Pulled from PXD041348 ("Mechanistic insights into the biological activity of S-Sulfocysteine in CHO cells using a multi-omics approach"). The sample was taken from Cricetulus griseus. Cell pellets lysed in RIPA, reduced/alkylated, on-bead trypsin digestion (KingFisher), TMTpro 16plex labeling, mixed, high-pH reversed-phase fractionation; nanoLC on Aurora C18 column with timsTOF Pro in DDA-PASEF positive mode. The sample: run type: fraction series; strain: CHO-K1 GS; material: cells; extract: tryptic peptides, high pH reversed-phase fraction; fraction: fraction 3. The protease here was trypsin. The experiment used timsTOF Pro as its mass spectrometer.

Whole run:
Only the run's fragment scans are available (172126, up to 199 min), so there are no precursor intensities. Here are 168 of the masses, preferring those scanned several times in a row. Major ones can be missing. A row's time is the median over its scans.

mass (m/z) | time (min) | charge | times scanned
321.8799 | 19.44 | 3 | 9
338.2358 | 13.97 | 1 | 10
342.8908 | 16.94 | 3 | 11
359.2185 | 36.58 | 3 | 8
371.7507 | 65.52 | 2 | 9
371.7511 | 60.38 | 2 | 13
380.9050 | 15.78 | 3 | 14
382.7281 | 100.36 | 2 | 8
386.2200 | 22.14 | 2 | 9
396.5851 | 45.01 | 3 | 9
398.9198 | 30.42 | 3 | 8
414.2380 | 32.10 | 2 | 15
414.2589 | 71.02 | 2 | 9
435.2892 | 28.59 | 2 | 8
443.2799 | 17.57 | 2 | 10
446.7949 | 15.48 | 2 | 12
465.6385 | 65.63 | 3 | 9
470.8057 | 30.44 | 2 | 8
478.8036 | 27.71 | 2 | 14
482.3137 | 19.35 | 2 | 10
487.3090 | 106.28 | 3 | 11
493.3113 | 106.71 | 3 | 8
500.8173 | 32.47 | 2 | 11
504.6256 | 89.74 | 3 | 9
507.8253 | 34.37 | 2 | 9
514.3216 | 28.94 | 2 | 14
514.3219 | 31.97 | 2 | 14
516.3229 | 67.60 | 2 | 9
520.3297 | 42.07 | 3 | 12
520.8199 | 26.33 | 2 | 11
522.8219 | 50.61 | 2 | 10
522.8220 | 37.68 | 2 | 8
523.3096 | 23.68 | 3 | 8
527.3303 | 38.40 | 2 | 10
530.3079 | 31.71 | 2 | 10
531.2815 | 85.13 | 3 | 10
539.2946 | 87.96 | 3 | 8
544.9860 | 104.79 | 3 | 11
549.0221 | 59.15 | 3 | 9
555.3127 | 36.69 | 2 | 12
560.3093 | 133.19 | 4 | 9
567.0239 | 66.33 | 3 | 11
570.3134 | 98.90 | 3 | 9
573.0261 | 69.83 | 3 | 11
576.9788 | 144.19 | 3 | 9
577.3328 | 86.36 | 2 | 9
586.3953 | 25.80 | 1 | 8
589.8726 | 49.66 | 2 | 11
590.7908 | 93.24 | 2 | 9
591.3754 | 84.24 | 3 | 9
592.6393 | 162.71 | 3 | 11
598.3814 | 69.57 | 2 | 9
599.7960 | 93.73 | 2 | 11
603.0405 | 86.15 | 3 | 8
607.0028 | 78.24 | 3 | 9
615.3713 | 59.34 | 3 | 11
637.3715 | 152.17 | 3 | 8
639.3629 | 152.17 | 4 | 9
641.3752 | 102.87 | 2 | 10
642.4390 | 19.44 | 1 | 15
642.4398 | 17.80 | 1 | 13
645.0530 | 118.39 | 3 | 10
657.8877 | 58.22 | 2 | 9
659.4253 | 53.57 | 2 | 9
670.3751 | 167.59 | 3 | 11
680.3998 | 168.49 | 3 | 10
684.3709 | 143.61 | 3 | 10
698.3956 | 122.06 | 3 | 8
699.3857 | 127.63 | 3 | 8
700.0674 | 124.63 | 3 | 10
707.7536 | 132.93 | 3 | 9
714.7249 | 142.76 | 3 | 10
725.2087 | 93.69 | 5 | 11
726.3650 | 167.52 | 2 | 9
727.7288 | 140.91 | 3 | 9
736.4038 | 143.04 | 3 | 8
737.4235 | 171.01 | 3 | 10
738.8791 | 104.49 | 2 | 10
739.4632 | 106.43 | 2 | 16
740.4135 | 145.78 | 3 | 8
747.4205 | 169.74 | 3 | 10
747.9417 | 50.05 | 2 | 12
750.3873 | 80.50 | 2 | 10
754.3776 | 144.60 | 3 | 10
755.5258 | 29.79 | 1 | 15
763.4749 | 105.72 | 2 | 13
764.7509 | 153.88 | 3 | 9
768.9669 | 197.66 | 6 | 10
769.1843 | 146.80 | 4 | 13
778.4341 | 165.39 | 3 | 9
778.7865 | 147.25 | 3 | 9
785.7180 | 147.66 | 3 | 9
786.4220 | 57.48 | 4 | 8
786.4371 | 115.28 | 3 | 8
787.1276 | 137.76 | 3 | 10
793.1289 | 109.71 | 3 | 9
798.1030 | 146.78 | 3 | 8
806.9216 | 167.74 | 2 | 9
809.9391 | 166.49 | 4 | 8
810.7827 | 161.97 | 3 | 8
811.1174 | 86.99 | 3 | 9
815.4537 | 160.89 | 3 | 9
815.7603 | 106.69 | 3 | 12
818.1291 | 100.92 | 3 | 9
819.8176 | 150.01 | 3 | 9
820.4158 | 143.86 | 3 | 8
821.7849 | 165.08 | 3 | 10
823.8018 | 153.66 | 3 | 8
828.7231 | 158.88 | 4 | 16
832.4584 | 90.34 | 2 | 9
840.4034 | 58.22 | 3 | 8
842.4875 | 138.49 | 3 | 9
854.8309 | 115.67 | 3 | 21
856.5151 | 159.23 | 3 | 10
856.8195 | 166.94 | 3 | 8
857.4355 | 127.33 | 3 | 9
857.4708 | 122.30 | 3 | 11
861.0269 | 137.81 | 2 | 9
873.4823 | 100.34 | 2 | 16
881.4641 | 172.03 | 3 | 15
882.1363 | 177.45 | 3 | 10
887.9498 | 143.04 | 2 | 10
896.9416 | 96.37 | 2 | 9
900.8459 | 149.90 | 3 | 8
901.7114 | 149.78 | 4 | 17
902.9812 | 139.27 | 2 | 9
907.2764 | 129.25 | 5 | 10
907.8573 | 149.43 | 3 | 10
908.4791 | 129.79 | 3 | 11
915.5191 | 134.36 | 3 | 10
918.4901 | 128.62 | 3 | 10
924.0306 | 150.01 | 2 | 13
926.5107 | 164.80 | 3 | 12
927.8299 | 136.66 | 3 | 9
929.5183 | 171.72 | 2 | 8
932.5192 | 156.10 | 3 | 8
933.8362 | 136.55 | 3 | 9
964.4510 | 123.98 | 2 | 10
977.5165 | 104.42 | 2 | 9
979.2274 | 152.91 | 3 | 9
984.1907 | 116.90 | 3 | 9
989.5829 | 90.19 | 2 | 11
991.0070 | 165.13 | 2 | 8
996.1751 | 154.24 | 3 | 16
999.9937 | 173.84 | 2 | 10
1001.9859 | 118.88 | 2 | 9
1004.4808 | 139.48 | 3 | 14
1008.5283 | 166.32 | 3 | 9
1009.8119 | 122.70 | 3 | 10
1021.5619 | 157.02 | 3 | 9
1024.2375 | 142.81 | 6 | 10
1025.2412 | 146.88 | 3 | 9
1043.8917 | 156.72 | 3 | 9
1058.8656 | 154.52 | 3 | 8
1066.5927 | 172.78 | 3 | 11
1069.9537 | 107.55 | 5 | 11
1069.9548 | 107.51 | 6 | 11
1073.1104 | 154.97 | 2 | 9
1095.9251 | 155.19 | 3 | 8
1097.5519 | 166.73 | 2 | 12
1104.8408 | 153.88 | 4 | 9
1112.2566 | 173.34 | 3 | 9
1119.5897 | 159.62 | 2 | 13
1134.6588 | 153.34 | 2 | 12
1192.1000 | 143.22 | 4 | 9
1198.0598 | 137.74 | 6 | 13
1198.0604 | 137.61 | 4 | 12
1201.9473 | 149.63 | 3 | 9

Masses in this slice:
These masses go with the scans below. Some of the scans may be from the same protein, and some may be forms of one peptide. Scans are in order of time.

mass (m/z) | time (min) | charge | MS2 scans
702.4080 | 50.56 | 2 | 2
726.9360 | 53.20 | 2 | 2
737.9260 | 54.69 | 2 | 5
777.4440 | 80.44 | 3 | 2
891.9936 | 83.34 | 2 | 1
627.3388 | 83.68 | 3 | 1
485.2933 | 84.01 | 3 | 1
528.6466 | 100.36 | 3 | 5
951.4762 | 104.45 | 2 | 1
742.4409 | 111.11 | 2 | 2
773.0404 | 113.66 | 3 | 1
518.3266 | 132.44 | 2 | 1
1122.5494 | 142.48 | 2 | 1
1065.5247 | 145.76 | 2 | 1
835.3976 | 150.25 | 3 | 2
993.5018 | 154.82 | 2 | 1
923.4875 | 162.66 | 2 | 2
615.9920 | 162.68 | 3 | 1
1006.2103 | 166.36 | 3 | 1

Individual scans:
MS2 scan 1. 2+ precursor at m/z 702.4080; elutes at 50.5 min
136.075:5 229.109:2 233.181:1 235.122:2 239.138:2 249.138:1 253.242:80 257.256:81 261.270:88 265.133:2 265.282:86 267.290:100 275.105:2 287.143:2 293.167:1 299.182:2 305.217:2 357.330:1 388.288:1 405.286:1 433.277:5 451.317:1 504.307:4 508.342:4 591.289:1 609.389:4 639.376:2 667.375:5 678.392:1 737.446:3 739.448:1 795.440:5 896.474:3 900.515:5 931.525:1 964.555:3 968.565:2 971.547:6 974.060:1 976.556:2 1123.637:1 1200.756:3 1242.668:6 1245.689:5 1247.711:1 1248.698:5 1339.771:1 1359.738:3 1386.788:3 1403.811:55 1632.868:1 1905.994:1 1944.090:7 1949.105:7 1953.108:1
Putative peptide: (tmtpro)-QAYQTGK(tmtpro) (fairly high)
Marked peaks:
136.075 5 immonium Y
229.109 2 ?
233.181 1 ?
235.122 2 ?
239.138 2 ?
249.138 1 ?
253.242 80 ?
257.256 81 ?
261.270 88 ?
265.133 2 ?
265.282 86 ?
267.290 100 ?
275.105 2 ?
287.143 2 ?
293.167 1 ?
299.182 2 ?
305.217 2 cleaved tag
357.330 1 ?
388.288 1 ?
405.286 1 a(1)
433.277 5 b(1)
451.317 1 y(1)
504.307 4 b(2)
508.342 4 y(2)
591.289 1 ?
609.389 4 y(3)
639.376 2 a(3)
667.375 5 b(3)
678.392 1 ?
737.446 3 y(4)
739.448 1 ?
795.440 5 b(4)
896.474 3 b(5)
900.515 5 y(5)
931.525 1 ?
964.555 3 ?
968.565 2 ?
971.547 6 y(6)
974.060 1 ?
976.556 2 ?
1123.637 1 ?
1200.756 3 ?
1242.668 6 ?
1245.689 5 ?
1247.711 1 ?
1248.698 5 ?
1339.771 1 ?
1359.738 3 ?
1386.788 3 ?
1403.811 55 p
1632.868 1 ?
1905.994 1 ?
1944.090 7 ?
1949.105 7 ?
1953.108 1 ?

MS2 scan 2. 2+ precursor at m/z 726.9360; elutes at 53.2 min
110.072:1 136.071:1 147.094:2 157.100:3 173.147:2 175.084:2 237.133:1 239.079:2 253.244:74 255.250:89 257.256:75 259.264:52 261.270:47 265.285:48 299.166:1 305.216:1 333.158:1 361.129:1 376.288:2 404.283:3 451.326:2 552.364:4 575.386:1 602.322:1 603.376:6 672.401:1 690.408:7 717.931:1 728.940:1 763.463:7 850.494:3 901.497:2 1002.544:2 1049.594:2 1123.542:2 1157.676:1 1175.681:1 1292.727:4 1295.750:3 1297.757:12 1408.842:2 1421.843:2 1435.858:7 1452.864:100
Putative peptide: (tmtpro)-VAQSPNTK(tmtpro) (fairly high)
Marked peaks:
110.072 1 ?
136.071 1 ?
147.094 2 ?
157.100 3 ?
173.147 2 ?
175.084 2 ?
237.133 1 ?
239.079 2 ?
253.244 74 ?
255.250 89 ?
257.256 75 ?
259.264 52 ?
261.270 47 ?
265.285 48 ?
299.166 1 ?
305.216 1 cleaved tag
333.158 1 ?
361.129 1 ?
376.288 2 a(1)
404.283 3 b(1)
451.326 2 y(1)
552.364 4 y(2)
575.386 1 a(3)
602.322 1 ?
603.376 6 b(3)
672.401 1 b(4)-18
690.408 7 b(4)
717.931 1 p-18^2
728.940 1 ?
763.463 7 y(4)
850.494 3 y(5)
901.497 2 b(6)
1002.544 2 b(7)
1049.594 2 y(7)
1123.542 2 ?
1157.676 1 ?
1175.681 1 ?
1292.727 4 ?
1295.750 3 ?
1297.757 12 ?
1408.842 2 ?
1421.843 2 ?
1435.858 7 ?
1452.864 100 p

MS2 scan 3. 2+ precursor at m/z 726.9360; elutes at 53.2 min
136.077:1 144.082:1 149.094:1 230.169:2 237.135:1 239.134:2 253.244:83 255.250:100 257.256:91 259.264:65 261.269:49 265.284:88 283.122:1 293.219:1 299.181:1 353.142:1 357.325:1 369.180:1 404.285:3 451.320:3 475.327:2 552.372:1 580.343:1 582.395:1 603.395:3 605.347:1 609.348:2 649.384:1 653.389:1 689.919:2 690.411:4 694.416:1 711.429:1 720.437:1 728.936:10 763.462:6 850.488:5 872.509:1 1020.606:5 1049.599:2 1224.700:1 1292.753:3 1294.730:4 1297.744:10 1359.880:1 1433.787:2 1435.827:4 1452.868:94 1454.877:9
The same precursor as scan 2 and at about the same time. Shared peaks include scan 2's b(1), b(4), y(1), y(2), y(4), y(5) and y(7).
Putative peptide: (tmtpro)-VAQSPNTK(tmtpro) (fairly high)
Marked peaks:
136.077 1 ?
144.082 1 ?
149.094 1 ?
230.169 2 ?
237.135 1 ?
239.134 2 ?
253.244 83 ?
255.250 100 ?
257.256 91 ?
259.264 65 ?
261.269 49 ?
265.284 88 ?
283.122 1 ?
293.219 1 ?
299.181 1 ?
353.142 1 ?
357.325 1 ?
369.180 1 ?
404.285 3 b(1)
451.320 3 y(1)
475.327 2 b(2)
552.372 1 y(2)
580.343 1 ?
582.395 1 ?
603.395 3 ?
605.347 1 ?
609.348 2 ?
649.384 1 y(3)-17
653.389 1 ?
689.919 2 ?
690.411 4 b(4)
694.416 1 ?
711.429 1 ?
720.437 1 ?
728.936 10 ?
763.462 6 y(4)
850.488 5 y(5)
872.509 1 ?
1020.606 5 ?
1049.599 2 y(7)
1224.700 1 ?
1292.753 3 ?
1294.730 4 ?
1297.744 10 ?
1359.880 1 ?
1433.787 2 ?
1435.827 4 ?
1452.868 94 p
1454.877 9 ?

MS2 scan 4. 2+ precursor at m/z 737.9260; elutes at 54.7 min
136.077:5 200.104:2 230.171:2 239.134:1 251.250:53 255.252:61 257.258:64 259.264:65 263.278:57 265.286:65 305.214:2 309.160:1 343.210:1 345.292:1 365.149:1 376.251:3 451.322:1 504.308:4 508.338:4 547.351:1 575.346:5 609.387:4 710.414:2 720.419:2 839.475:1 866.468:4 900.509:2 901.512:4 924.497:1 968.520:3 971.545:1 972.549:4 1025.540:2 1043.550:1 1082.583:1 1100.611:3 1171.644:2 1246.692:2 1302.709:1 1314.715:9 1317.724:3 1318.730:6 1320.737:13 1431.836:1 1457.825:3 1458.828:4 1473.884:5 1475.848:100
Compared with scan 1, this peptide measures about 71.04 Da heavier. Recurring here: that scan's y(1), y(2), y(3), y(5) and y(6). Shifted by that mass: scan 1's b(1) to 504.308 (b(2) here), b(2) to 575.346 (b(3) here), b(4) to 866.468 (b(5) here).
Putative peptide: (tmtpro)-AQAYQTGK(tmtpro) (fairly high)
Marked peaks:
136.077 5 immonium Y
200.104 2 ?
230.171 2 ?
239.134 1 ?
251.250 53 ?
255.252 61 ?
257.258 64 ?
259.264 65 ?
263.278 57 ?
265.286 65 ?
305.214 2 cleaved tag
309.160 1 ?
343.210 1 ?
345.292 1 ?
365.149 1 ?
376.251 3 b(1)
451.322 1 y(1)
504.308 4 b(2)
508.338 4 y(2)
547.351 1 a(3)
575.346 5 b(3)
609.387 4 y(3)
710.414 2 ?
720.419 2 y(4)-17
839.475 1 ?
866.468 4 b(5)
900.509 2 y(5)
901.512 4 ?
924.497 1 ?
968.520 3 ?
971.545 1 y(6)
972.549 4 ?
1025.540 2 ?
1043.550 1 ?
1082.583 1 y(7)-17
1100.611 3 ?
1171.644 2 ?
1246.692 2 ?
1302.709 1 ?
1314.715 9 ?
1317.724 3 ?
1318.730 6 ?
1320.737 13 ?
1431.836 1 ?
1457.825 3 ?
1458.828 4 ?
1473.884 5 ?
1475.848 100 ?

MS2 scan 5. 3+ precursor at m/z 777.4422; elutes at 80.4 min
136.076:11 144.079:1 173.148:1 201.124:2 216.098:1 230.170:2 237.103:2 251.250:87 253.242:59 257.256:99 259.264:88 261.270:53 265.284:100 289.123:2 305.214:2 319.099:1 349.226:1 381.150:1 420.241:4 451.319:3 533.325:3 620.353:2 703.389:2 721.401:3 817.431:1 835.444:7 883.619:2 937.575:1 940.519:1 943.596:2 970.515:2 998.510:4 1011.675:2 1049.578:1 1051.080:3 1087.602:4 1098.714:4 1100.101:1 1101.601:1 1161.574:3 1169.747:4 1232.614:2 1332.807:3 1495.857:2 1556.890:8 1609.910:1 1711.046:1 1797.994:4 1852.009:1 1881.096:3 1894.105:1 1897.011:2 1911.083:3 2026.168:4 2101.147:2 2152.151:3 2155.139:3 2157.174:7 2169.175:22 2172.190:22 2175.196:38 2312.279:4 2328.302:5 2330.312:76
Putative peptide: (tmtpro)-DISTNYYASQK(tmtpro)K(tmtpro) (fairly high)
Marked peaks:
136.076 11 immonium Y
144.079 1 ?
173.148 1 ?
201.124 2 ?
216.098 1 ?
230.170 2 ?
237.103 2 ?
251.250 87 ?
253.242 59 ?
257.256 99 ?
259.264 88 ?
261.270 53 ?
265.284 100 ?
289.123 2 ?
305.214 2 cleaved tag
319.099 1 ?
349.226 1 ?
381.150 1 ?
420.241 4 b(1)
451.319 3 y(1)
533.325 3 b(2)
620.353 2 b(3)
703.389 2 b(4)-18
721.401 3 b(4)
817.431 1 b(5)-18
835.444 7 b(5)
883.619 2 y(2)
937.575 1 ?
940.519 1 ?
943.596 2 ?
970.515 2 a(6)
998.510 4 b(6)
1011.675 2 y(3)
1049.578 1 ?
1051.080 3 ?
1087.602 4 ?
1098.714 4 y(4)
1100.101 1 ?
1101.601 1 ?
1161.574 3 b(7)
1169.747 4 y(5)
1232.614 2 b(8)
1332.807 3 y(6)
1495.857 2 y(7)
1556.890 8 ?
1609.910 1 y(8)
1711.046 1 ?
1797.994 4 y(10)
1852.009 1 ?
1881.096 3 ?
1894.105 1 ?
1897.011 2 ?
1911.083 3 y(11)
2026.168 4 ?
2101.147 2 ?
2152.151 3 ?
2155.139 3 ?
2157.174 7 ?
2169.175 22 ?
2172.190 22 ?
2175.196 38 ?
2312.279 4 ?
2328.302 5 ?
2330.312 76 p

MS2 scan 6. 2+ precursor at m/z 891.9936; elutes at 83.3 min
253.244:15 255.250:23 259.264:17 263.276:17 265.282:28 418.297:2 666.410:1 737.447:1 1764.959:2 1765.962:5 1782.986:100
Putative peptide: (tmtpro)-ISTNYYASQK(tmtpro) (fairly high)
Marked peaks:
253.244 15 ?
255.250 23 ?
259.264 17 ?
263.276 17 ?
265.282 28 ?
418.297 2 b(1)
666.410 1 y(3)
737.447 1 y(4)
1764.959 2 ?
1765.962 5 ?
1782.986 100 p

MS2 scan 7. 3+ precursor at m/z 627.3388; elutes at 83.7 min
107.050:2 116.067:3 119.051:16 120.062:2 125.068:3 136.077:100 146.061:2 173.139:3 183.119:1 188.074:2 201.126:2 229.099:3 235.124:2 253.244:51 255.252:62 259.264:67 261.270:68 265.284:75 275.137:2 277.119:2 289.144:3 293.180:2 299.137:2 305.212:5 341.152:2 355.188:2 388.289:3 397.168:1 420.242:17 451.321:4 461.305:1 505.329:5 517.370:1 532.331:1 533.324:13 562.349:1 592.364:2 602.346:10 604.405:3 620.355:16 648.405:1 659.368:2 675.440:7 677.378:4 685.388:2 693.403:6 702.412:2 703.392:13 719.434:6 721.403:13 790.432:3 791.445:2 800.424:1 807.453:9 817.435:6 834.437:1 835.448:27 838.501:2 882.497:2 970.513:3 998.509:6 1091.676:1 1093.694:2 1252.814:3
Compared with scan 5, the neutral mass is about 450.31 Da lighter. Recurring here: that scan's b(1), b(2), b(3), b(4), b(5), b(6) and y(1). Shifted by that mass: scan 5's y(4) to 648.405 (y(3) here), y(5) to 719.434 (y(4) here), y(6) to 882.497 (y(5) here).
Putative peptide: (tmtpro)-DISTNYYAS(-h2o)QK(tmtpro) (fairly high)
Marked peaks:
107.050 2 ?
116.067 3 ?
119.051 16 ?
120.062 2 ?
125.068 3 ?
136.077 100 immonium Y
146.061 2 ?
173.139 3 ?
183.119 1 ?
188.074 2 ?
201.126 2 ?
229.099 3 ?
235.124 2 ?
253.244 51 ?
255.252 62 ?
259.264 67 ?
261.270 68 ?
265.284 75 ?
275.137 2 ?
277.119 2 ?
289.144 3 ?
293.180 2 ?
299.137 2 ?
305.212 5 cleaved tag
341.152 2 ?
355.188 2 ?
388.289 3 ?
397.168 1 ?
420.242 17 b(1)
451.321 4 y(1)
461.305 1 ?
505.329 5 a(2)
517.370 1 ?
532.331 1 ?
533.324 13 b(2)
562.349 1 y(2)-17
592.364 2 a(3)
602.346 10 b(3)-18
604.405 3 ?
620.355 16 b(3)
648.405 1 y(3)
659.368 2 ?
675.440 7 ?
677.378 4 ?
685.388 2 ?
693.403 6 ?
702.412 2 y(4)-17
703.392 13 b(4)-18
719.434 6 y(4)
721.403 13 b(4)
790.432 3 ?
791.445 2 ?
800.424 1 ?
807.453 9 a(5)
817.435 6 b(5)-18
834.437 1 ?
835.448 27 b(5)
838.501 2 ?
882.497 2 y(5)
970.513 3 a(6)
998.509 6 b(6)
1091.676 1 ?
1093.694 2 ?
1252.814 3 ?

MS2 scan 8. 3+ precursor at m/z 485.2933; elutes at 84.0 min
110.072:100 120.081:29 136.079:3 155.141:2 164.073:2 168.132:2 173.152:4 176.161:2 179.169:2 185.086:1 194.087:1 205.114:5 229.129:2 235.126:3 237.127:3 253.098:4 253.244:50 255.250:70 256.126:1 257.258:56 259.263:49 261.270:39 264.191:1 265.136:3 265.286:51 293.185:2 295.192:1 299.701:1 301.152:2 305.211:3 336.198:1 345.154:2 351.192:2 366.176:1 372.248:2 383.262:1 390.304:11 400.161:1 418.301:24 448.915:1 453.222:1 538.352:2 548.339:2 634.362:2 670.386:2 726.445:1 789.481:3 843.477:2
Putative peptide: (tmtpro)-LHDFVSK(tmtpro) (medium)
Marked peaks:
110.072 100 immonium H
120.081 29 immonium F
136.079 3 ?
155.141 2 ?
164.073 2 ?
168.132 2 ?
173.152 4 ?
176.161 2 ?
179.169 2 ?
185.086 1 ?
194.087 1 ?
205.114 5 ?
229.129 2 ?
235.126 3 ?
237.127 3 ?
253.098 4 ?
253.244 50 ?
255.250 70 ?
256.126 1 ?
257.258 56 ?
259.263 49 ?
261.270 39 ?
264.191 1 ?
265.136 3 ?
265.286 51 ?
293.185 2 ?
295.192 1 ?
299.701 1 ?
301.152 2 ?
305.211 3 ?
336.198 1 ?
345.154 2 ?
351.192 2 ?
366.176 1 ?
372.248 2 ?
383.262 1 ?
390.304 11 a(1)
400.161 1 int(HDF)
418.301 24 b(1)
448.915 1 ?
453.222 1 ?
538.352 2 y(2)
548.339 2 ?
634.362 2 ?
670.386 2 b(3)
726.445 1 ?
789.481 3 ?
843.477 2 ?

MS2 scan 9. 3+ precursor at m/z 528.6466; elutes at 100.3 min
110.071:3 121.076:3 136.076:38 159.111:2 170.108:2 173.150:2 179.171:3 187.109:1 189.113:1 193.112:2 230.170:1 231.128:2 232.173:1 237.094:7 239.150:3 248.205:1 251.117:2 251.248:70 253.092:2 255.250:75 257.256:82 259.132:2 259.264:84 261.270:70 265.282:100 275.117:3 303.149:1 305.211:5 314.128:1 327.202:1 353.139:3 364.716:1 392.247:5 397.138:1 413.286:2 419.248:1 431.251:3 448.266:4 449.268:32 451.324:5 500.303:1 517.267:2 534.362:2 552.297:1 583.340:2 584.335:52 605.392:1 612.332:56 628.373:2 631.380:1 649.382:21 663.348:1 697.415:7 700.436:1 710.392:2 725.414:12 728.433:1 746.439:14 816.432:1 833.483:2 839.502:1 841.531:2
Putative peptide: (tmtpro)-SGYLLPDT(-h2o)K(tmtpro) (low); else (tmtpro)-SGYLLPD(-h2o)TK(tmtpro) (very low)
Too few site-determining ions to place the modification firmly.
Marked peaks (top candidate):
110.071 3 ?
121.076 3 ?
136.076 38 immonium Y
159.111 2 ?
170.108 2 ?
173.150 2 ?
179.171 3 ?
187.109 1 ?
189.113 1 ?
193.112 2 ?
230.170 1 ?
231.128 2 ?
232.173 1 ?
237.094 7 ?
239.150 3 ?
248.205 1 ?
251.117 2 ?
251.248 70 ?
253.092 2 ?
255.250 75 ?
257.256 82 ?
259.132 2 ?
259.264 84 ?
261.270 70 ?
265.282 100 ?
275.117 3 ?
303.149 1 ?
305.211 5 ?
314.128 1 ?
327.202 1 ?
353.139 3 ?
364.716 1 y(4)-18^2
392.247 5 b(1)
397.138 1 ?
413.286 2 ?
419.248 1 ?
431.251 3 b(2)-18
448.266 4 ?
449.268 32 b(2)
451.324 5 y(1)
500.303 1 ?
517.267 2 ?
534.362 2 y(2)
552.297 1 ?
583.340 2 ?
584.335 52 a(3)
605.392 1 ?
612.332 56 b(3)
628.373 2 ?
631.380 1 y(3)-18
649.382 21 y(3)
663.348 1 ?
697.415 7 ?
700.436 1 ?
710.392 2 ?
725.414 12 b(4)
728.433 1 y(4)-18
746.439 14 y(4)
816.432 1 ?
833.483 2 ?
839.502 1 ?
841.531 2 ?

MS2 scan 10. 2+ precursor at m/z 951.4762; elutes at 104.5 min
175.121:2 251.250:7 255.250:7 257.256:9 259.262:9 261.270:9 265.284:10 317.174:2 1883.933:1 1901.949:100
Putative peptide: (tmtpro)-LVASQYGWSGNMER (low)
Marked peaks:
175.121 2 y(1)
251.250 7 ?
255.250 7 ?
257.256 9 ?
259.262 9 ?
261.270 9 ?
265.284 10 ?
317.174 2 ?
1883.933 1 ?
1901.949 100 p

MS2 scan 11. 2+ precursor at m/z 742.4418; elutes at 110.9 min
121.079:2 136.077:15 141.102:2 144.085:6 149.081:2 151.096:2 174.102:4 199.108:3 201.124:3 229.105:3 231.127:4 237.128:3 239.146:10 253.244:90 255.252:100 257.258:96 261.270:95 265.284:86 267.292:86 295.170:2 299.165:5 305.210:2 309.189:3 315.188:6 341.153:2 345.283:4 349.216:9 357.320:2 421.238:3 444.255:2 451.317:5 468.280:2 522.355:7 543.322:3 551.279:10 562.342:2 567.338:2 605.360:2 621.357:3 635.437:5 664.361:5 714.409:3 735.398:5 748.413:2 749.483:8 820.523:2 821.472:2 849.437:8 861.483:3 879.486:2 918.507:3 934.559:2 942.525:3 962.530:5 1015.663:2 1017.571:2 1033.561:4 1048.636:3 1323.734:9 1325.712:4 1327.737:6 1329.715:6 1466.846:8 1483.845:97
Putative peptide: (tmtpro)-MDIANLAK(tmtpro) (fairly high)
Marked peaks:
121.079 2 ?
136.077 15 ?
141.102 2 ?
144.085 6 ?
149.081 2 ?
151.096 2 ?
174.102 4 ?
199.108 3 ?
201.124 3 ?
229.105 3 ?
231.127 4 ?
237.128 3 ?
239.146 10 ?
253.244 90 ?
255.252 100 ?
257.258 96 ?
261.270 95 ?
265.284 86 ?
267.292 86 ?
295.170 2 ?
299.165 5 ?
305.210 2 cleaved tag
309.189 3 ?
315.188 6 ?
341.153 2 ?
345.283 4 ?
349.216 9 ?
357.320 2 ?
421.238 3 ?
444.255 2 ?
451.317 5 y(1)
468.280 2 ?
522.355 7 y(2)
543.322 3 ?
551.279 10 b(2)
562.342 2 ?
567.338 2 ?
605.360 2 ?
621.357 3 ?
635.437 5 y(3)
664.361 5 b(3)
714.409 3 ?
735.398 5 b(4)
748.413 2 ?
749.483 8 y(4)
820.523 2 y(5)
821.472 2 ?
849.437 8 b(5)
861.483 3 ?
879.486 2 ?
918.507 3 ?
934.559 2 ?
942.525 3 ?
962.530 5 b(6)
1015.663 2 ?
1017.571 2 ?
1033.561 4 b(7)
1048.636 3 y(7)
1323.734 9 ?
1325.712 4 ?
1327.737 6 ?
1329.715 6 ?
1466.846 8 ?
1483.845 97 ?

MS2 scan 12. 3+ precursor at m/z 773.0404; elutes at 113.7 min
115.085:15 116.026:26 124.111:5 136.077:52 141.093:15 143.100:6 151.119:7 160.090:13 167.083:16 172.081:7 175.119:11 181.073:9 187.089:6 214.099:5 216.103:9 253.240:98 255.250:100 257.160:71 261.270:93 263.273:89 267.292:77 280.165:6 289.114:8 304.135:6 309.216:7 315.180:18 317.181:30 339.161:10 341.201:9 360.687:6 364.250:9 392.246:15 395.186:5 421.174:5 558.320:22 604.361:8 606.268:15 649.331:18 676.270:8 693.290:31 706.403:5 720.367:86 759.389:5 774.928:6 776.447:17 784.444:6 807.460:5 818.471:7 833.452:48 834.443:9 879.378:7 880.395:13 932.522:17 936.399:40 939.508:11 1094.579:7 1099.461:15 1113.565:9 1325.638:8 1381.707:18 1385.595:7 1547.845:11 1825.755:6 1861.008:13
Putative peptide: (tmtpro)-SPC(cam)ALVASQYGWSGNMER (high)
Marked peaks:
115.085 15 ?
116.026 26 ?
124.111 5 ?
136.077 52 immonium Y
141.093 15 ?
143.100 6 ?
151.119 7 ?
160.090 13 ?
167.083 16 ?
172.081 7 ?
175.119 11 y(1)
181.073 9 ?
187.089 6 ?
214.099 5 ?
216.103 9 ?
253.240 98 ?
255.250 100 ?
257.160 71 ?
261.270 93 ?
263.273 89 ?
267.292 77 ?
280.165 6 ?
289.114 8 ?
304.135 6 ?
309.216 7 ?
315.180 18 ?
317.181 30 ?
339.161 10 ?
341.201 9 ?
360.687 6 ?
364.250 9 a(1)
392.246 15 b(1)
395.186 5 ?
421.174 5 ?
558.320 22 ?
604.361 8 ?
606.268 15 y(5)
649.331 18 b(3)
676.270 8 y(6)-17
693.290 31 ?
706.403 5 ?
720.367 86 b(4)
759.389 5 ?
774.928 6 ?
776.447 17 ?
784.444 6 ?
807.460 5 ?
818.471 7 ?
833.452 48 b(5)
834.443 9 ?
879.378 7 y(7)
880.395 13 ?
932.522 17 b(6)
936.399 40 y(8)
939.508 11 ?
1094.579 7 ?
1099.461 15 y(9)
1113.565 9 ?
1325.638 8 ?
1381.707 18 b(10)
1385.595 7 y(12)
1547.845 11 ?
1825.755 6 ?
1861.008 13 ?

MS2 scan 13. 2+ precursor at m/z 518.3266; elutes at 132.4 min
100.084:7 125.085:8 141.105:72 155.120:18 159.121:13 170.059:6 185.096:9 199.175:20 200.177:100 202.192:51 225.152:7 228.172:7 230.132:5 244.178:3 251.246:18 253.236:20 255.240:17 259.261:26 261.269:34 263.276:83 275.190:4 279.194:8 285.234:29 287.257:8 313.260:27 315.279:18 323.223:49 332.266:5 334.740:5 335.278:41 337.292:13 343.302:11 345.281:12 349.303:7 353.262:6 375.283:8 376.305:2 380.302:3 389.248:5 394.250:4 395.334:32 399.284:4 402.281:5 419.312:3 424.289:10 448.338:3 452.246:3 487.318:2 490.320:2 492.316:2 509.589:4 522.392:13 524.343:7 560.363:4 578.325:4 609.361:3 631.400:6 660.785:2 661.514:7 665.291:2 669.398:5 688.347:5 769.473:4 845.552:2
Putative peptide: unknown

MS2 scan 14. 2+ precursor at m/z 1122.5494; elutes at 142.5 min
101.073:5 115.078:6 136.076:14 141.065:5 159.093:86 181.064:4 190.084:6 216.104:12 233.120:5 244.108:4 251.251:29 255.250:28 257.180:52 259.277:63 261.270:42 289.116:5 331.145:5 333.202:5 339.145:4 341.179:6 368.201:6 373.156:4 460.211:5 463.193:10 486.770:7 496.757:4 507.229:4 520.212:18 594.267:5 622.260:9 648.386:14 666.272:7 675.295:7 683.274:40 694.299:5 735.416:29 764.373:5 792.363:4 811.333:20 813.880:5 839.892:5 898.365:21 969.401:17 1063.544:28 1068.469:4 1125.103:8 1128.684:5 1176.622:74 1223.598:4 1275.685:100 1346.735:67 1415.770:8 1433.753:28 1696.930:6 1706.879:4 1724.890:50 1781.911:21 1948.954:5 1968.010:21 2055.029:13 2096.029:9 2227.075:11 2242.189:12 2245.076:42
Putative peptide: (tmtpro)-LTESPC(cam)ALVASQYGWSGN (high)
Marked peaks:
101.073 5 ?
115.078 6 ?
136.076 14 immonium Y
141.065 5 ?
159.093 86 immonium W
181.064 4 ?
190.084 6 y(2)
216.104 12 ?
233.120 5 ?
244.108 4 int(GW)
251.251 29 ?
255.250 28 ?
257.180 52 ?
259.277 63 ?
261.270 42 ?
289.116 5 ?
331.145 5 ?
333.202 5 ?
339.145 4 ?
341.179 6 ?
368.201 6 ?
373.156 4 ?
460.211 5 ?
463.193 10 y(4)
486.770 7 ?
496.757 4 ?
507.229 4 ?
520.212 18 y(5)
594.267 5 ?
622.260 9 ?
648.386 14 b(3)
666.272 7 ?
675.295 7 ?
683.274 40 y(6)
694.299 5 ?
735.416 29 b(4)
764.373 5 ?
792.363 4 ?
811.333 20 y(7)
813.880 5 ?
839.892 5 ?
898.365 21 y(8)
969.401 17 y(9)
1063.544 28 b(7)
1068.469 4 y(10)
1125.103 8 ?
1128.684 5 ?
1176.622 74 b(8)
1223.598 4 ?
1275.685 100 b(9)
1346.735 67 b(10)
1415.770 8 ?
1433.753 28 b(11)
1696.930 6 ?
1706.879 4 b(13)-18
1724.890 50 b(13)
1781.911 21 b(14)
1948.954 5 ?
1968.010 21 ?
2055.029 13 b(16)
2096.029 9 ?
2227.075 11 ?
2242.189 12 ?
2245.076 42 ?

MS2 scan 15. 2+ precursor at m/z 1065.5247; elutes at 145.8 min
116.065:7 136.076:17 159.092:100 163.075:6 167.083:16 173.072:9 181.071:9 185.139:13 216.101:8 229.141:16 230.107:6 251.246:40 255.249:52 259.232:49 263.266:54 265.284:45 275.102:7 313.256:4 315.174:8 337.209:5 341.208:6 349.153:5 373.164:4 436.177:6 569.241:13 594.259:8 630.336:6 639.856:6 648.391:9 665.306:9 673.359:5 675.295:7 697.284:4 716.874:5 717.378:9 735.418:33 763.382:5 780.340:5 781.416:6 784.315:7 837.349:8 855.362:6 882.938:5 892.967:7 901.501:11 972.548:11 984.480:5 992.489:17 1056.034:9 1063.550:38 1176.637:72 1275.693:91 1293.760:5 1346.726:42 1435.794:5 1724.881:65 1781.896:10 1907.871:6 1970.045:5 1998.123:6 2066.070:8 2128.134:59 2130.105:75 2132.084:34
Compared with scan 14, this peptide measures about 114.05 Da lighter. The peaks in common include scan 14's b(3), b(4), b(7), b(8), b(9), b(10), b(13) and b(14). Moved by the same mass: that scan's y(4) to 349.153 (y(3) here), y(7) to 697.284 (y(6) here), y(8) to 784.315 (y(7) here), y(9) to 855.362 (y(8) here).
Putative peptide: (tmtpro)-LTESPC(cam)ALVASQYGWSG (high)
Marked peaks:
116.065 7 ?
136.076 17 immonium Y
159.092 100 immonium W
163.075 6 ?
167.083 16 ?
173.072 9 ?
181.071 9 ?
185.139 13 ?
216.101 8 ?
229.141 16 ?
230.107 6 ?
251.246 40 ?
255.249 52 ?
259.232 49 ?
263.266 54 ?
265.284 45 ?
275.102 7 ?
313.256 4 ?
315.174 8 ?
337.209 5 ?
341.208 6 ?
349.153 5 y(3)
373.164 4 ?
436.177 6 ?
569.241 13 y(5)
594.259 8 ?
630.336 6 ?
639.856 6 ?
648.391 9 b(3)
665.306 9 ?
673.359 5 ?
675.295 7 ?
697.284 4 y(6)
716.874 5 ?
717.378 9 ?
735.418 33 b(4)
763.382 5 ?
780.340 5 ?
781.416 6 ?
784.315 7 y(7)
837.349 8 y(8)-18
855.362 6 y(8)
882.938 5 ?
892.967 7 ?
901.501 11 ?
972.548 11 ?
984.480 5 ?
992.489 17 b(6)
1056.034 9 ?
1063.550 38 b(7)
1176.637 72 b(8)
1275.693 91 b(9)
1293.760 5 ?
1346.726 42 b(10)
1435.794 5 ?
1724.881 65 b(13)
1781.896 10 b(14)
1907.871 6 ?
1970.045 5 ?
1998.123 6 ?
2066.070 8 ?
2128.134 59 ?
2130.105 75 ?
2132.084 34 ?

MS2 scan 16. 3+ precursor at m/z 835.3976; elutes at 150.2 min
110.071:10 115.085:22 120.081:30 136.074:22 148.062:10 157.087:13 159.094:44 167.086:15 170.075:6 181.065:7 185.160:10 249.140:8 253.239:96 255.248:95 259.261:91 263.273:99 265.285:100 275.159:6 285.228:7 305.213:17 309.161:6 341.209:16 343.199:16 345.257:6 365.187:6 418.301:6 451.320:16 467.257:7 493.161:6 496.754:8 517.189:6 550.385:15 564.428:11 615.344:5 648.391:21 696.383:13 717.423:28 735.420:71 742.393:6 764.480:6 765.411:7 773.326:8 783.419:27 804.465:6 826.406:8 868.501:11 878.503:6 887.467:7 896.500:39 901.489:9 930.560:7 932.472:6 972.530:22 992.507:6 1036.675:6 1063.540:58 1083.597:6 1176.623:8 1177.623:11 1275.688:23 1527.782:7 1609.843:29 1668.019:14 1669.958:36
Relative to scan 14, the neutral mass is about 260.09 Da heavier. Shared peaks include that scan's b(3), b(4), b(7), b(8) and b(9).
Putative peptide: (tmtpro)-LTESPC(cam)ALVASQYGWSGNME (fairly high)
Marked peaks:
110.071 10 ?
115.085 22 ?
120.081 30 ?
136.074 22 immonium Y
148.062 10 y(1)
157.087 13 ?
159.094 44 immonium W
167.086 15 ?
170.075 6 ?
181.065 7 ?
185.160 10 ?
249.140 8 ?
253.239 96 ?
255.248 95 ?
259.261 91 ?
263.273 99 ?
265.285 100 ?
275.159 6 ?
285.228 7 ?
305.213 17 cleaved tag
309.161 6 ?
341.209 16 ?
343.199 16 ?
345.257 6 ?
365.187 6 ?
418.301 6 b(1)
451.320 16 ?
467.257 7 ?
493.161 6 ?
496.754 8 ?
517.189 6 ?
550.385 15 ?
564.428 11 ?
615.344 5 ?
648.391 21 b(3)
696.383 13 ?
717.423 28 b(4)-18
735.420 71 b(4)
742.393 6 ?
764.480 6 ?
765.411 7 ?
773.326 8 ?
783.419 27 ?
804.465 6 ?
826.406 8 ?
868.501 11 ?
878.503 6 ?
887.467 7 ?
896.500 39 ?
901.489 9 ?
930.560 7 ?
932.472 6 ?
972.530 22 ?
992.507 6 b(6)
1036.675 6 ?
1063.540 58 b(7)
1083.597 6 ?
1176.623 8 b(8)
1177.623 11 ?
1275.688 23 b(9)
1527.782 7 ?
1609.843 29 ?
1668.019 14 ?
1669.958 36 ?

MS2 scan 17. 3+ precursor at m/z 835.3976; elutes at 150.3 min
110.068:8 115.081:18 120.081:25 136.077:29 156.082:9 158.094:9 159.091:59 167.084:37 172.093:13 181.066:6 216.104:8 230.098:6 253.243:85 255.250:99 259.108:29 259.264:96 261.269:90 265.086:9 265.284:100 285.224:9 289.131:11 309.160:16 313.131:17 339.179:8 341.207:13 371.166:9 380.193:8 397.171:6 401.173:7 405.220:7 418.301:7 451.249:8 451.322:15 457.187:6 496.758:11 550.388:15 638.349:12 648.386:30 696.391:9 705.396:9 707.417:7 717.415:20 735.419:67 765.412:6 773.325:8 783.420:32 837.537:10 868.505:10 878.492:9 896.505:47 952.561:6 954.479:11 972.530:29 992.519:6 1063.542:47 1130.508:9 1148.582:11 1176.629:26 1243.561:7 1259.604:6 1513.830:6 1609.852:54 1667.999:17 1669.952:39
The same precursor as scan 16 and at about the same time. The peaks in common include that scan's b(1), b(3), b(4), b(6), b(7) and b(8).
Putative peptide: (tmtpro)-LTESPC(cam)ALVASQYGWSGNME (medium)
Marked peaks:
110.068 8 ?
115.081 18 ?
120.081 25 ?
136.077 29 immonium Y
156.082 9 ?
158.094 9 ?
159.091 59 immonium W
167.084 37 ?
172.093 13 ?
181.066 6 ?
216.104 8 ?
230.098 6 ?
253.243 85 ?
255.250 99 ?
259.108 29 ?
259.264 96 ?
261.269 90 ?
265.086 9 ?
265.284 100 ?
285.224 9 ?
289.131 11 ?
309.160 16 ?
313.131 17 ?
339.179 8 ?
341.207 13 ?
371.166 9 ?
380.193 8 ?
397.171 6 ?
401.173 7 ?
405.220 7 ?
418.301 7 b(1)
451.249 8 ?
451.322 15 ?
457.187 6 ?
496.758 11 ?
550.388 15 ?
638.349 12 ?
648.386 30 b(3)
696.391 9 ?
705.396 9 ?
707.417 7 ?
717.415 20 b(4)-18
735.419 67 b(4)
765.412 6 ?
773.325 8 ?
783.420 32 ?
837.537 10 ?
868.505 10 ?
878.492 9 ?
896.505 47 ?
952.561 6 ?
954.479 11 ?
972.530 29 ?
992.519 6 b(6)
1063.542 47 b(7)
1130.508 9 ?
1148.582 11 ?
1176.629 26 b(8)
1243.561 7 ?
1259.604 6 ?
1513.830 6 ?
1609.852 54 ?
1667.999 17 ?
1669.952 39 ?

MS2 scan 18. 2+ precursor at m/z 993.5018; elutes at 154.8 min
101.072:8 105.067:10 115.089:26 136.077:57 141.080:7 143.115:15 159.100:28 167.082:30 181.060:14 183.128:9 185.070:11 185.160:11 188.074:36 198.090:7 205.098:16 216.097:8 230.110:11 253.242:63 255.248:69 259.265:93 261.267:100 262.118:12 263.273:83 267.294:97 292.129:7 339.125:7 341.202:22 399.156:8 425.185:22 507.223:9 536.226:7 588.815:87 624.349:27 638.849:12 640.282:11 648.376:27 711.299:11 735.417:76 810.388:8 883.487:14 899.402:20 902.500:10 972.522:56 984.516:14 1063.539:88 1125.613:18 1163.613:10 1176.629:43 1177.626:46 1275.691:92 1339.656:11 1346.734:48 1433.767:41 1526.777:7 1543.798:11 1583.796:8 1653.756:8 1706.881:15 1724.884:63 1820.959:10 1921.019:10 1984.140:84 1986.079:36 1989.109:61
Relative to scan 15, the neutral mass is about 144.05 Da lighter. Shared peaks include scan 15's b(3), b(4), b(7), b(8), b(9), b(10) and b(13). Moved by the same mass: that scan's y(5) to 425.185 (y(3) here), y(7) to 640.282 (y(5) here), y(8) to 711.299 (y(6) here).
Putative peptide: (tmtpro)-LTESPC(cam)ALVASQYGW (high)
Marked peaks:
101.072 8 immonium Q
105.067 10 ?
115.089 26 ?
136.077 57 immonium Y
141.080 7 ?
143.115 15 ?
159.100 28 ?
167.082 30 ?
181.060 14 ?
183.128 9 ?
185.070 11 ?
185.160 11 ?
188.074 36 ?
198.090 7 ?
205.098 16 y(1)
216.097 8 ?
230.110 11 ?
253.242 63 ?
255.248 69 ?
259.265 93 ?
261.267 100 ?
262.118 12 y(2)
263.273 83 ?
267.294 97 ?
292.129 7 ?
339.125 7 ?
341.202 22 ?
399.156 8 ?
425.185 22 y(3)
507.223 9 ?
536.226 7 ?
588.815 87 ?
624.349 27 ?
638.849 12 ?
640.282 11 y(5)
648.376 27 b(3)
711.299 11 y(6)
735.417 76 b(4)
810.388 8 y(7)
883.487 14 ?
899.402 20 ?
902.500 10 ?
972.522 56 ?
984.516 14 p-18^2
1063.539 88 b(7)
1125.613 18 ?
1163.613 10 ?
1176.629 43 b(8)
1177.626 46 b(8) iso1
1275.691 92 b(9)
1339.656 11 ?
1346.734 48 b(10)
1433.767 41 b(11)
1526.777 7 ?
1543.798 11 b(12)-18
1583.796 8 ?
1653.756 8 ?
1706.881 15 b(13)-18
1724.884 63 b(13)
1820.959 10 ?
1921.019 10 ?
1984.140 84 ?
1986.079 36 ?
1989.109 61 ?

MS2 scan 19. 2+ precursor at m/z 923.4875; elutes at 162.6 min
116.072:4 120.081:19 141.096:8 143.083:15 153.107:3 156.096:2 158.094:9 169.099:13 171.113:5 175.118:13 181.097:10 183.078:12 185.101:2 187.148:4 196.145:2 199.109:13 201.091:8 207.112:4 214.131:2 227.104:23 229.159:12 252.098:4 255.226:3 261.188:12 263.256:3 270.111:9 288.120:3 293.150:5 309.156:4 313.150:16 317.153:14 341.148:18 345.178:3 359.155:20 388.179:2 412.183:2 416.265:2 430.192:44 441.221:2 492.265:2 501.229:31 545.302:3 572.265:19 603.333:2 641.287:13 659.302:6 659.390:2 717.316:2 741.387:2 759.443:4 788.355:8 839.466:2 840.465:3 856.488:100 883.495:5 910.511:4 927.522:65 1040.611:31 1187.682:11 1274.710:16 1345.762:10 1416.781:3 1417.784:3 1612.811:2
Putative peptide: (ac)-ASSAAAASFLAPTLEQLR (high)
Marked peaks:
116.072 4 ?
120.081 19 immonium F
141.096 8 ?
143.083 15 int(AA)
153.107 3 ?
156.096 2 ?
158.094 9 y(1)-17
169.099 13 int(AP)
171.113 5 int(PT-28)
175.118 13 y(1)
181.097 10 int(PT-18)
183.078 12 b(2)-18
185.101 2 ?
187.148 4 ?
196.145 2 ?
199.109 13 int(PT)
201.091 8 b(2)
207.112 4 ?
214.131 2 ?
227.104 23 ?
229.159 12 ?
252.098 4 ?
255.226 3 ?
261.188 12 ?
263.256 3 ?
270.111 9 b(3)-18
288.120 3 b(3)
293.150 5 ?
309.156 4 ?
313.150 16 ?
317.153 14 ?
341.148 18 b(4)-18
345.178 3 ?
359.155 20 b(4)
388.179 2 ?
412.183 2 b(5)-18
416.265 2 y(3)
430.192 44 b(5)
441.221 2 ?
492.265 2 ?
501.229 31 b(6)
545.302 3 y(4)
572.265 19 b(7)
603.333 2 ?
641.287 13 b(8)-18
659.302 6 b(8)
659.390 2 ?
717.316 2 ?
741.387 2 ?
759.443 4 y(6)
788.355 8 b(9)-18
839.466 2 y(7)-17
840.465 3 ?
856.488 100 y(7)
883.495 5 ?
910.511 4 y(8)-17
927.522 65 y(8)
1040.611 31 y(9)
1187.682 11 y(10)
1274.710 16 y(11)
1345.762 10 y(12)
1416.781 3 y(13)
1417.784 3 y(13) iso1
1612.811 2 ?

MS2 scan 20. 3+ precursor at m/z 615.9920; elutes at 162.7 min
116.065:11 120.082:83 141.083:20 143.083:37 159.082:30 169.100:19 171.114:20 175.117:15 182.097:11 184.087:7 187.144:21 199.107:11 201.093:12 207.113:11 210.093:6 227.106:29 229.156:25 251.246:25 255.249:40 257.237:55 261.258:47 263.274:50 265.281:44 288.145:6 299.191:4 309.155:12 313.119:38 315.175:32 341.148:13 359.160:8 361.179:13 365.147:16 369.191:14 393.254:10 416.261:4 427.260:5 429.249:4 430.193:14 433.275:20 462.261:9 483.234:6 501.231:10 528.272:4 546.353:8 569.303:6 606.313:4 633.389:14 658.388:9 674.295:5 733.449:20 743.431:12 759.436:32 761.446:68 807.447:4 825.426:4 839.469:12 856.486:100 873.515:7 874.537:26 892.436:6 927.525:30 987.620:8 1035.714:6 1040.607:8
The same neutral mass as scan 19, at another charge and at about the same time. Shared peaks include scan 19's b(5), b(6), y(1), y(3), y(6), y(7), y(8) and y(9).
Putative peptide: (ac)-ASSAAAASFLAPTLEQLR (high)
Marked peaks:
116.065 11 ?
120.082 83 immonium F
141.083 20 ?
143.083 37 ?
159.082 30 ?
169.100 19 ?
171.114 20 ?
175.117 15 y(1)
182.097 11 ?
184.087 7 ?
187.144 21 ?
199.107 11 ?
201.093 12 ?
207.113 11 ?
210.093 6 ?
227.106 29 ?
229.156 25 ?
251.246 25 ?
255.249 40 ?
257.237 55 ?
261.258 47 ?
263.274 50 ?
265.281 44 ?
288.145 6 ?
299.191 4 ?
309.155 12 ?
313.119 38 ?
315.175 32 ?
341.148 13 b(4)-18
359.160 8 b(4)
361.179 13 ?
365.147 16 ?
369.191 14 ?
393.254 10 ?
416.261 4 y(3)
427.260 5 ?
429.249 4 int(FLAP)
430.193 14 b(5)
433.275 20 ?
462.261 9 ?
483.234 6 ?
501.231 10 b(6)
528.272 4 y(4)-17
546.353 8 ?
569.303 6 ?
606.313 4 ?
633.389 14 ?
658.388 9 y(5)
674.295 5 ?
733.449 20 ?
743.431 12 ?
759.436 32 y(6)
761.446 68 ?
807.447 4 ?
825.426 4 ?
839.469 12 y(7)-17
856.486 100 y(7)
873.515 7 ?
874.537 26 ?
892.436 6 ?
927.525 30 y(8)
987.620 8 ?
1035.714 6 ?
1040.607 8 y(9)

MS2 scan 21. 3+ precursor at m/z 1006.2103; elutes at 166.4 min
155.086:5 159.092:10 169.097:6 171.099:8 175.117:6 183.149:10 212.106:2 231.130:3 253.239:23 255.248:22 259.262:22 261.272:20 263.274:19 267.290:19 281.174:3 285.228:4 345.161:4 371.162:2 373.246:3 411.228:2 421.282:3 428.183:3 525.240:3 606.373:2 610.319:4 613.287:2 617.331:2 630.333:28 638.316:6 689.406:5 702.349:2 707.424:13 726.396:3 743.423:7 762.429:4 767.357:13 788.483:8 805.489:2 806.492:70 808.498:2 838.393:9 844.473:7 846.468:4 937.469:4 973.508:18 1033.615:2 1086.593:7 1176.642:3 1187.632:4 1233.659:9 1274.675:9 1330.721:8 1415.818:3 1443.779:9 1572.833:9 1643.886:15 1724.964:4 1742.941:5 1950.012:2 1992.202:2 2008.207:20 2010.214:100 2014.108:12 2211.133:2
Putative peptide: (tmtpro)-TTVTVPTDGGPIEAVSTIETLPAWTR (high)
Marked peaks:
155.086 5 ?
159.092 10 immonium W
169.097 6 int(PA)
171.099 8 ?
175.117 6 y(1)
183.149 10 ?
212.106 2 ?
231.130 3 ?
253.239 23 ?
255.248 22 ?
259.262 22 ?
261.272 20 ?
263.274 19 ?
267.290 19 ?
281.174 3 ?
285.228 4 ?
345.161 4 ?
371.162 2 ?
373.246 3 ?
411.228 2 ?
421.282 3 ?
428.183 3 ?
525.240 3 ?
606.373 2 b(3)
610.319 4 ?
613.287 2 ?
617.331 2 ?
630.333 28 y(5)
638.316 6 ?
689.406 5 b(4)-18
702.349 2 ?
707.424 13 b(4)
726.396 3 y(6)-17
743.423 7 y(6)
762.429 4 ?
767.357 13 ?
788.483 8 b(5)-18
805.489 2 ?
806.492 70 b(5)
808.498 2 ?
838.393 9 ?
844.473 7 y(7)
846.468 4 ?
937.469 4 ?
973.508 18 y(8)
1033.615 2 ?
1086.593 7 y(9)
1176.642 3 b(9)
1187.632 4 y(10)
1233.659 9 b(10)
1274.675 9 y(11)
1330.721 8 b(11)
1415.818 3 ?
1443.779 9 b(12)
1572.833 9 b(13)
1643.886 15 b(14)
1724.964 4 b(15)-18
1742.941 5 b(15)
1950.012 2 ?
1992.202 2 ?
2008.207 20 ?
2010.214 100 ?
2014.108 12 ?
2211.133 2 y(21)

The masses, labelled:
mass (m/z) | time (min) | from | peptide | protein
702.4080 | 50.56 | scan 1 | (tmtpro)-QAYQTGK(tmtpro) | Hsp90b1
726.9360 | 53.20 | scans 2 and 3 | (tmtpro)-VAQSPNTK(tmtpro) | Racgap1
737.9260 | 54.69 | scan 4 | (tmtpro)-AQAYQTGK(tmtpro) | Hsp90b1
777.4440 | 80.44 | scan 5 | (tmtpro)-DISTNYYASQK(tmtpro)K(tmtpro) | Hsp90b1
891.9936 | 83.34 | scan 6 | (tmtpro)-ISTNYYASQK(tmtpro) | Hsp90b1
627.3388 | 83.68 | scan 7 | (tmtpro)-DISTNYYAS(-h2o)QK(tmtpro) | Hsp90b1
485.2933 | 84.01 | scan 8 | (tmtpro)-LHDFVSK(tmtpro) (uncertain) | Racgap1, if the peptide is right
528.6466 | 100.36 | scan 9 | (tmtpro)-SGYLLPDT(-h2o)K(tmtpro) (site uncertain) | Hsp90b1
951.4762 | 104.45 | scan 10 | (tmtpro)-LVASQYGWSGNMER (uncertain) | Hsp90b1, if the peptide is right
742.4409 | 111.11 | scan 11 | (tmtpro)-MDIANLAK(tmtpro) | Racgap1
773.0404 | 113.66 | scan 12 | (tmtpro)-SPC(cam)ALVASQYGWSGNMER | Hsp90b1
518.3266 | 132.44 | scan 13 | unknown | -
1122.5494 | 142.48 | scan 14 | (tmtpro)-LTESPC(cam)ALVASQYGWSGN | Hsp90b1
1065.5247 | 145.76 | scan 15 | (tmtpro)-LTESPC(cam)ALVASQYGWSG | Hsp90b1
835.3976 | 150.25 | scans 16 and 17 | (tmtpro)-LTESPC(cam)ALVASQYGWSGNME | Hsp90b1
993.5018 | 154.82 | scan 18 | (tmtpro)-LTESPC(cam)ALVASQYGW | Hsp90b1
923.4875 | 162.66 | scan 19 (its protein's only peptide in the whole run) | (ac)-ASSAAAASFLAPTLEQLR | Ccndbp1 (rests on one peptide)
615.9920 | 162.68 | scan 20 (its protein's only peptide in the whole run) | (ac)-ASSAAAASFLAPTLEQLR | Ccndbp1 (rests on one peptide)
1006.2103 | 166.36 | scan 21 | (tmtpro)-TTVTVPTDGGPIEAVSTIETLPAWTR | Racgap1

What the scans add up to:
- Scans 1, 4, 5, 6, 7, 9, 12, 14, 15, 16 and 18: 11 peptides of Endoplasmin (Hsp90b1, G3HQM6). These scans cover residues 640-660, 664-683 and 725-733 of its 803 residues. Scans 10 and 17 may belong here too.
- Scans 2, 3, 11 and 21: 3 peptides of Rac GTPase-activating protein 1 (Racgap1, G3HX62). These scans cover residues 220-245 and 484-499 of its 628 residues. Scan 8 may belong here too.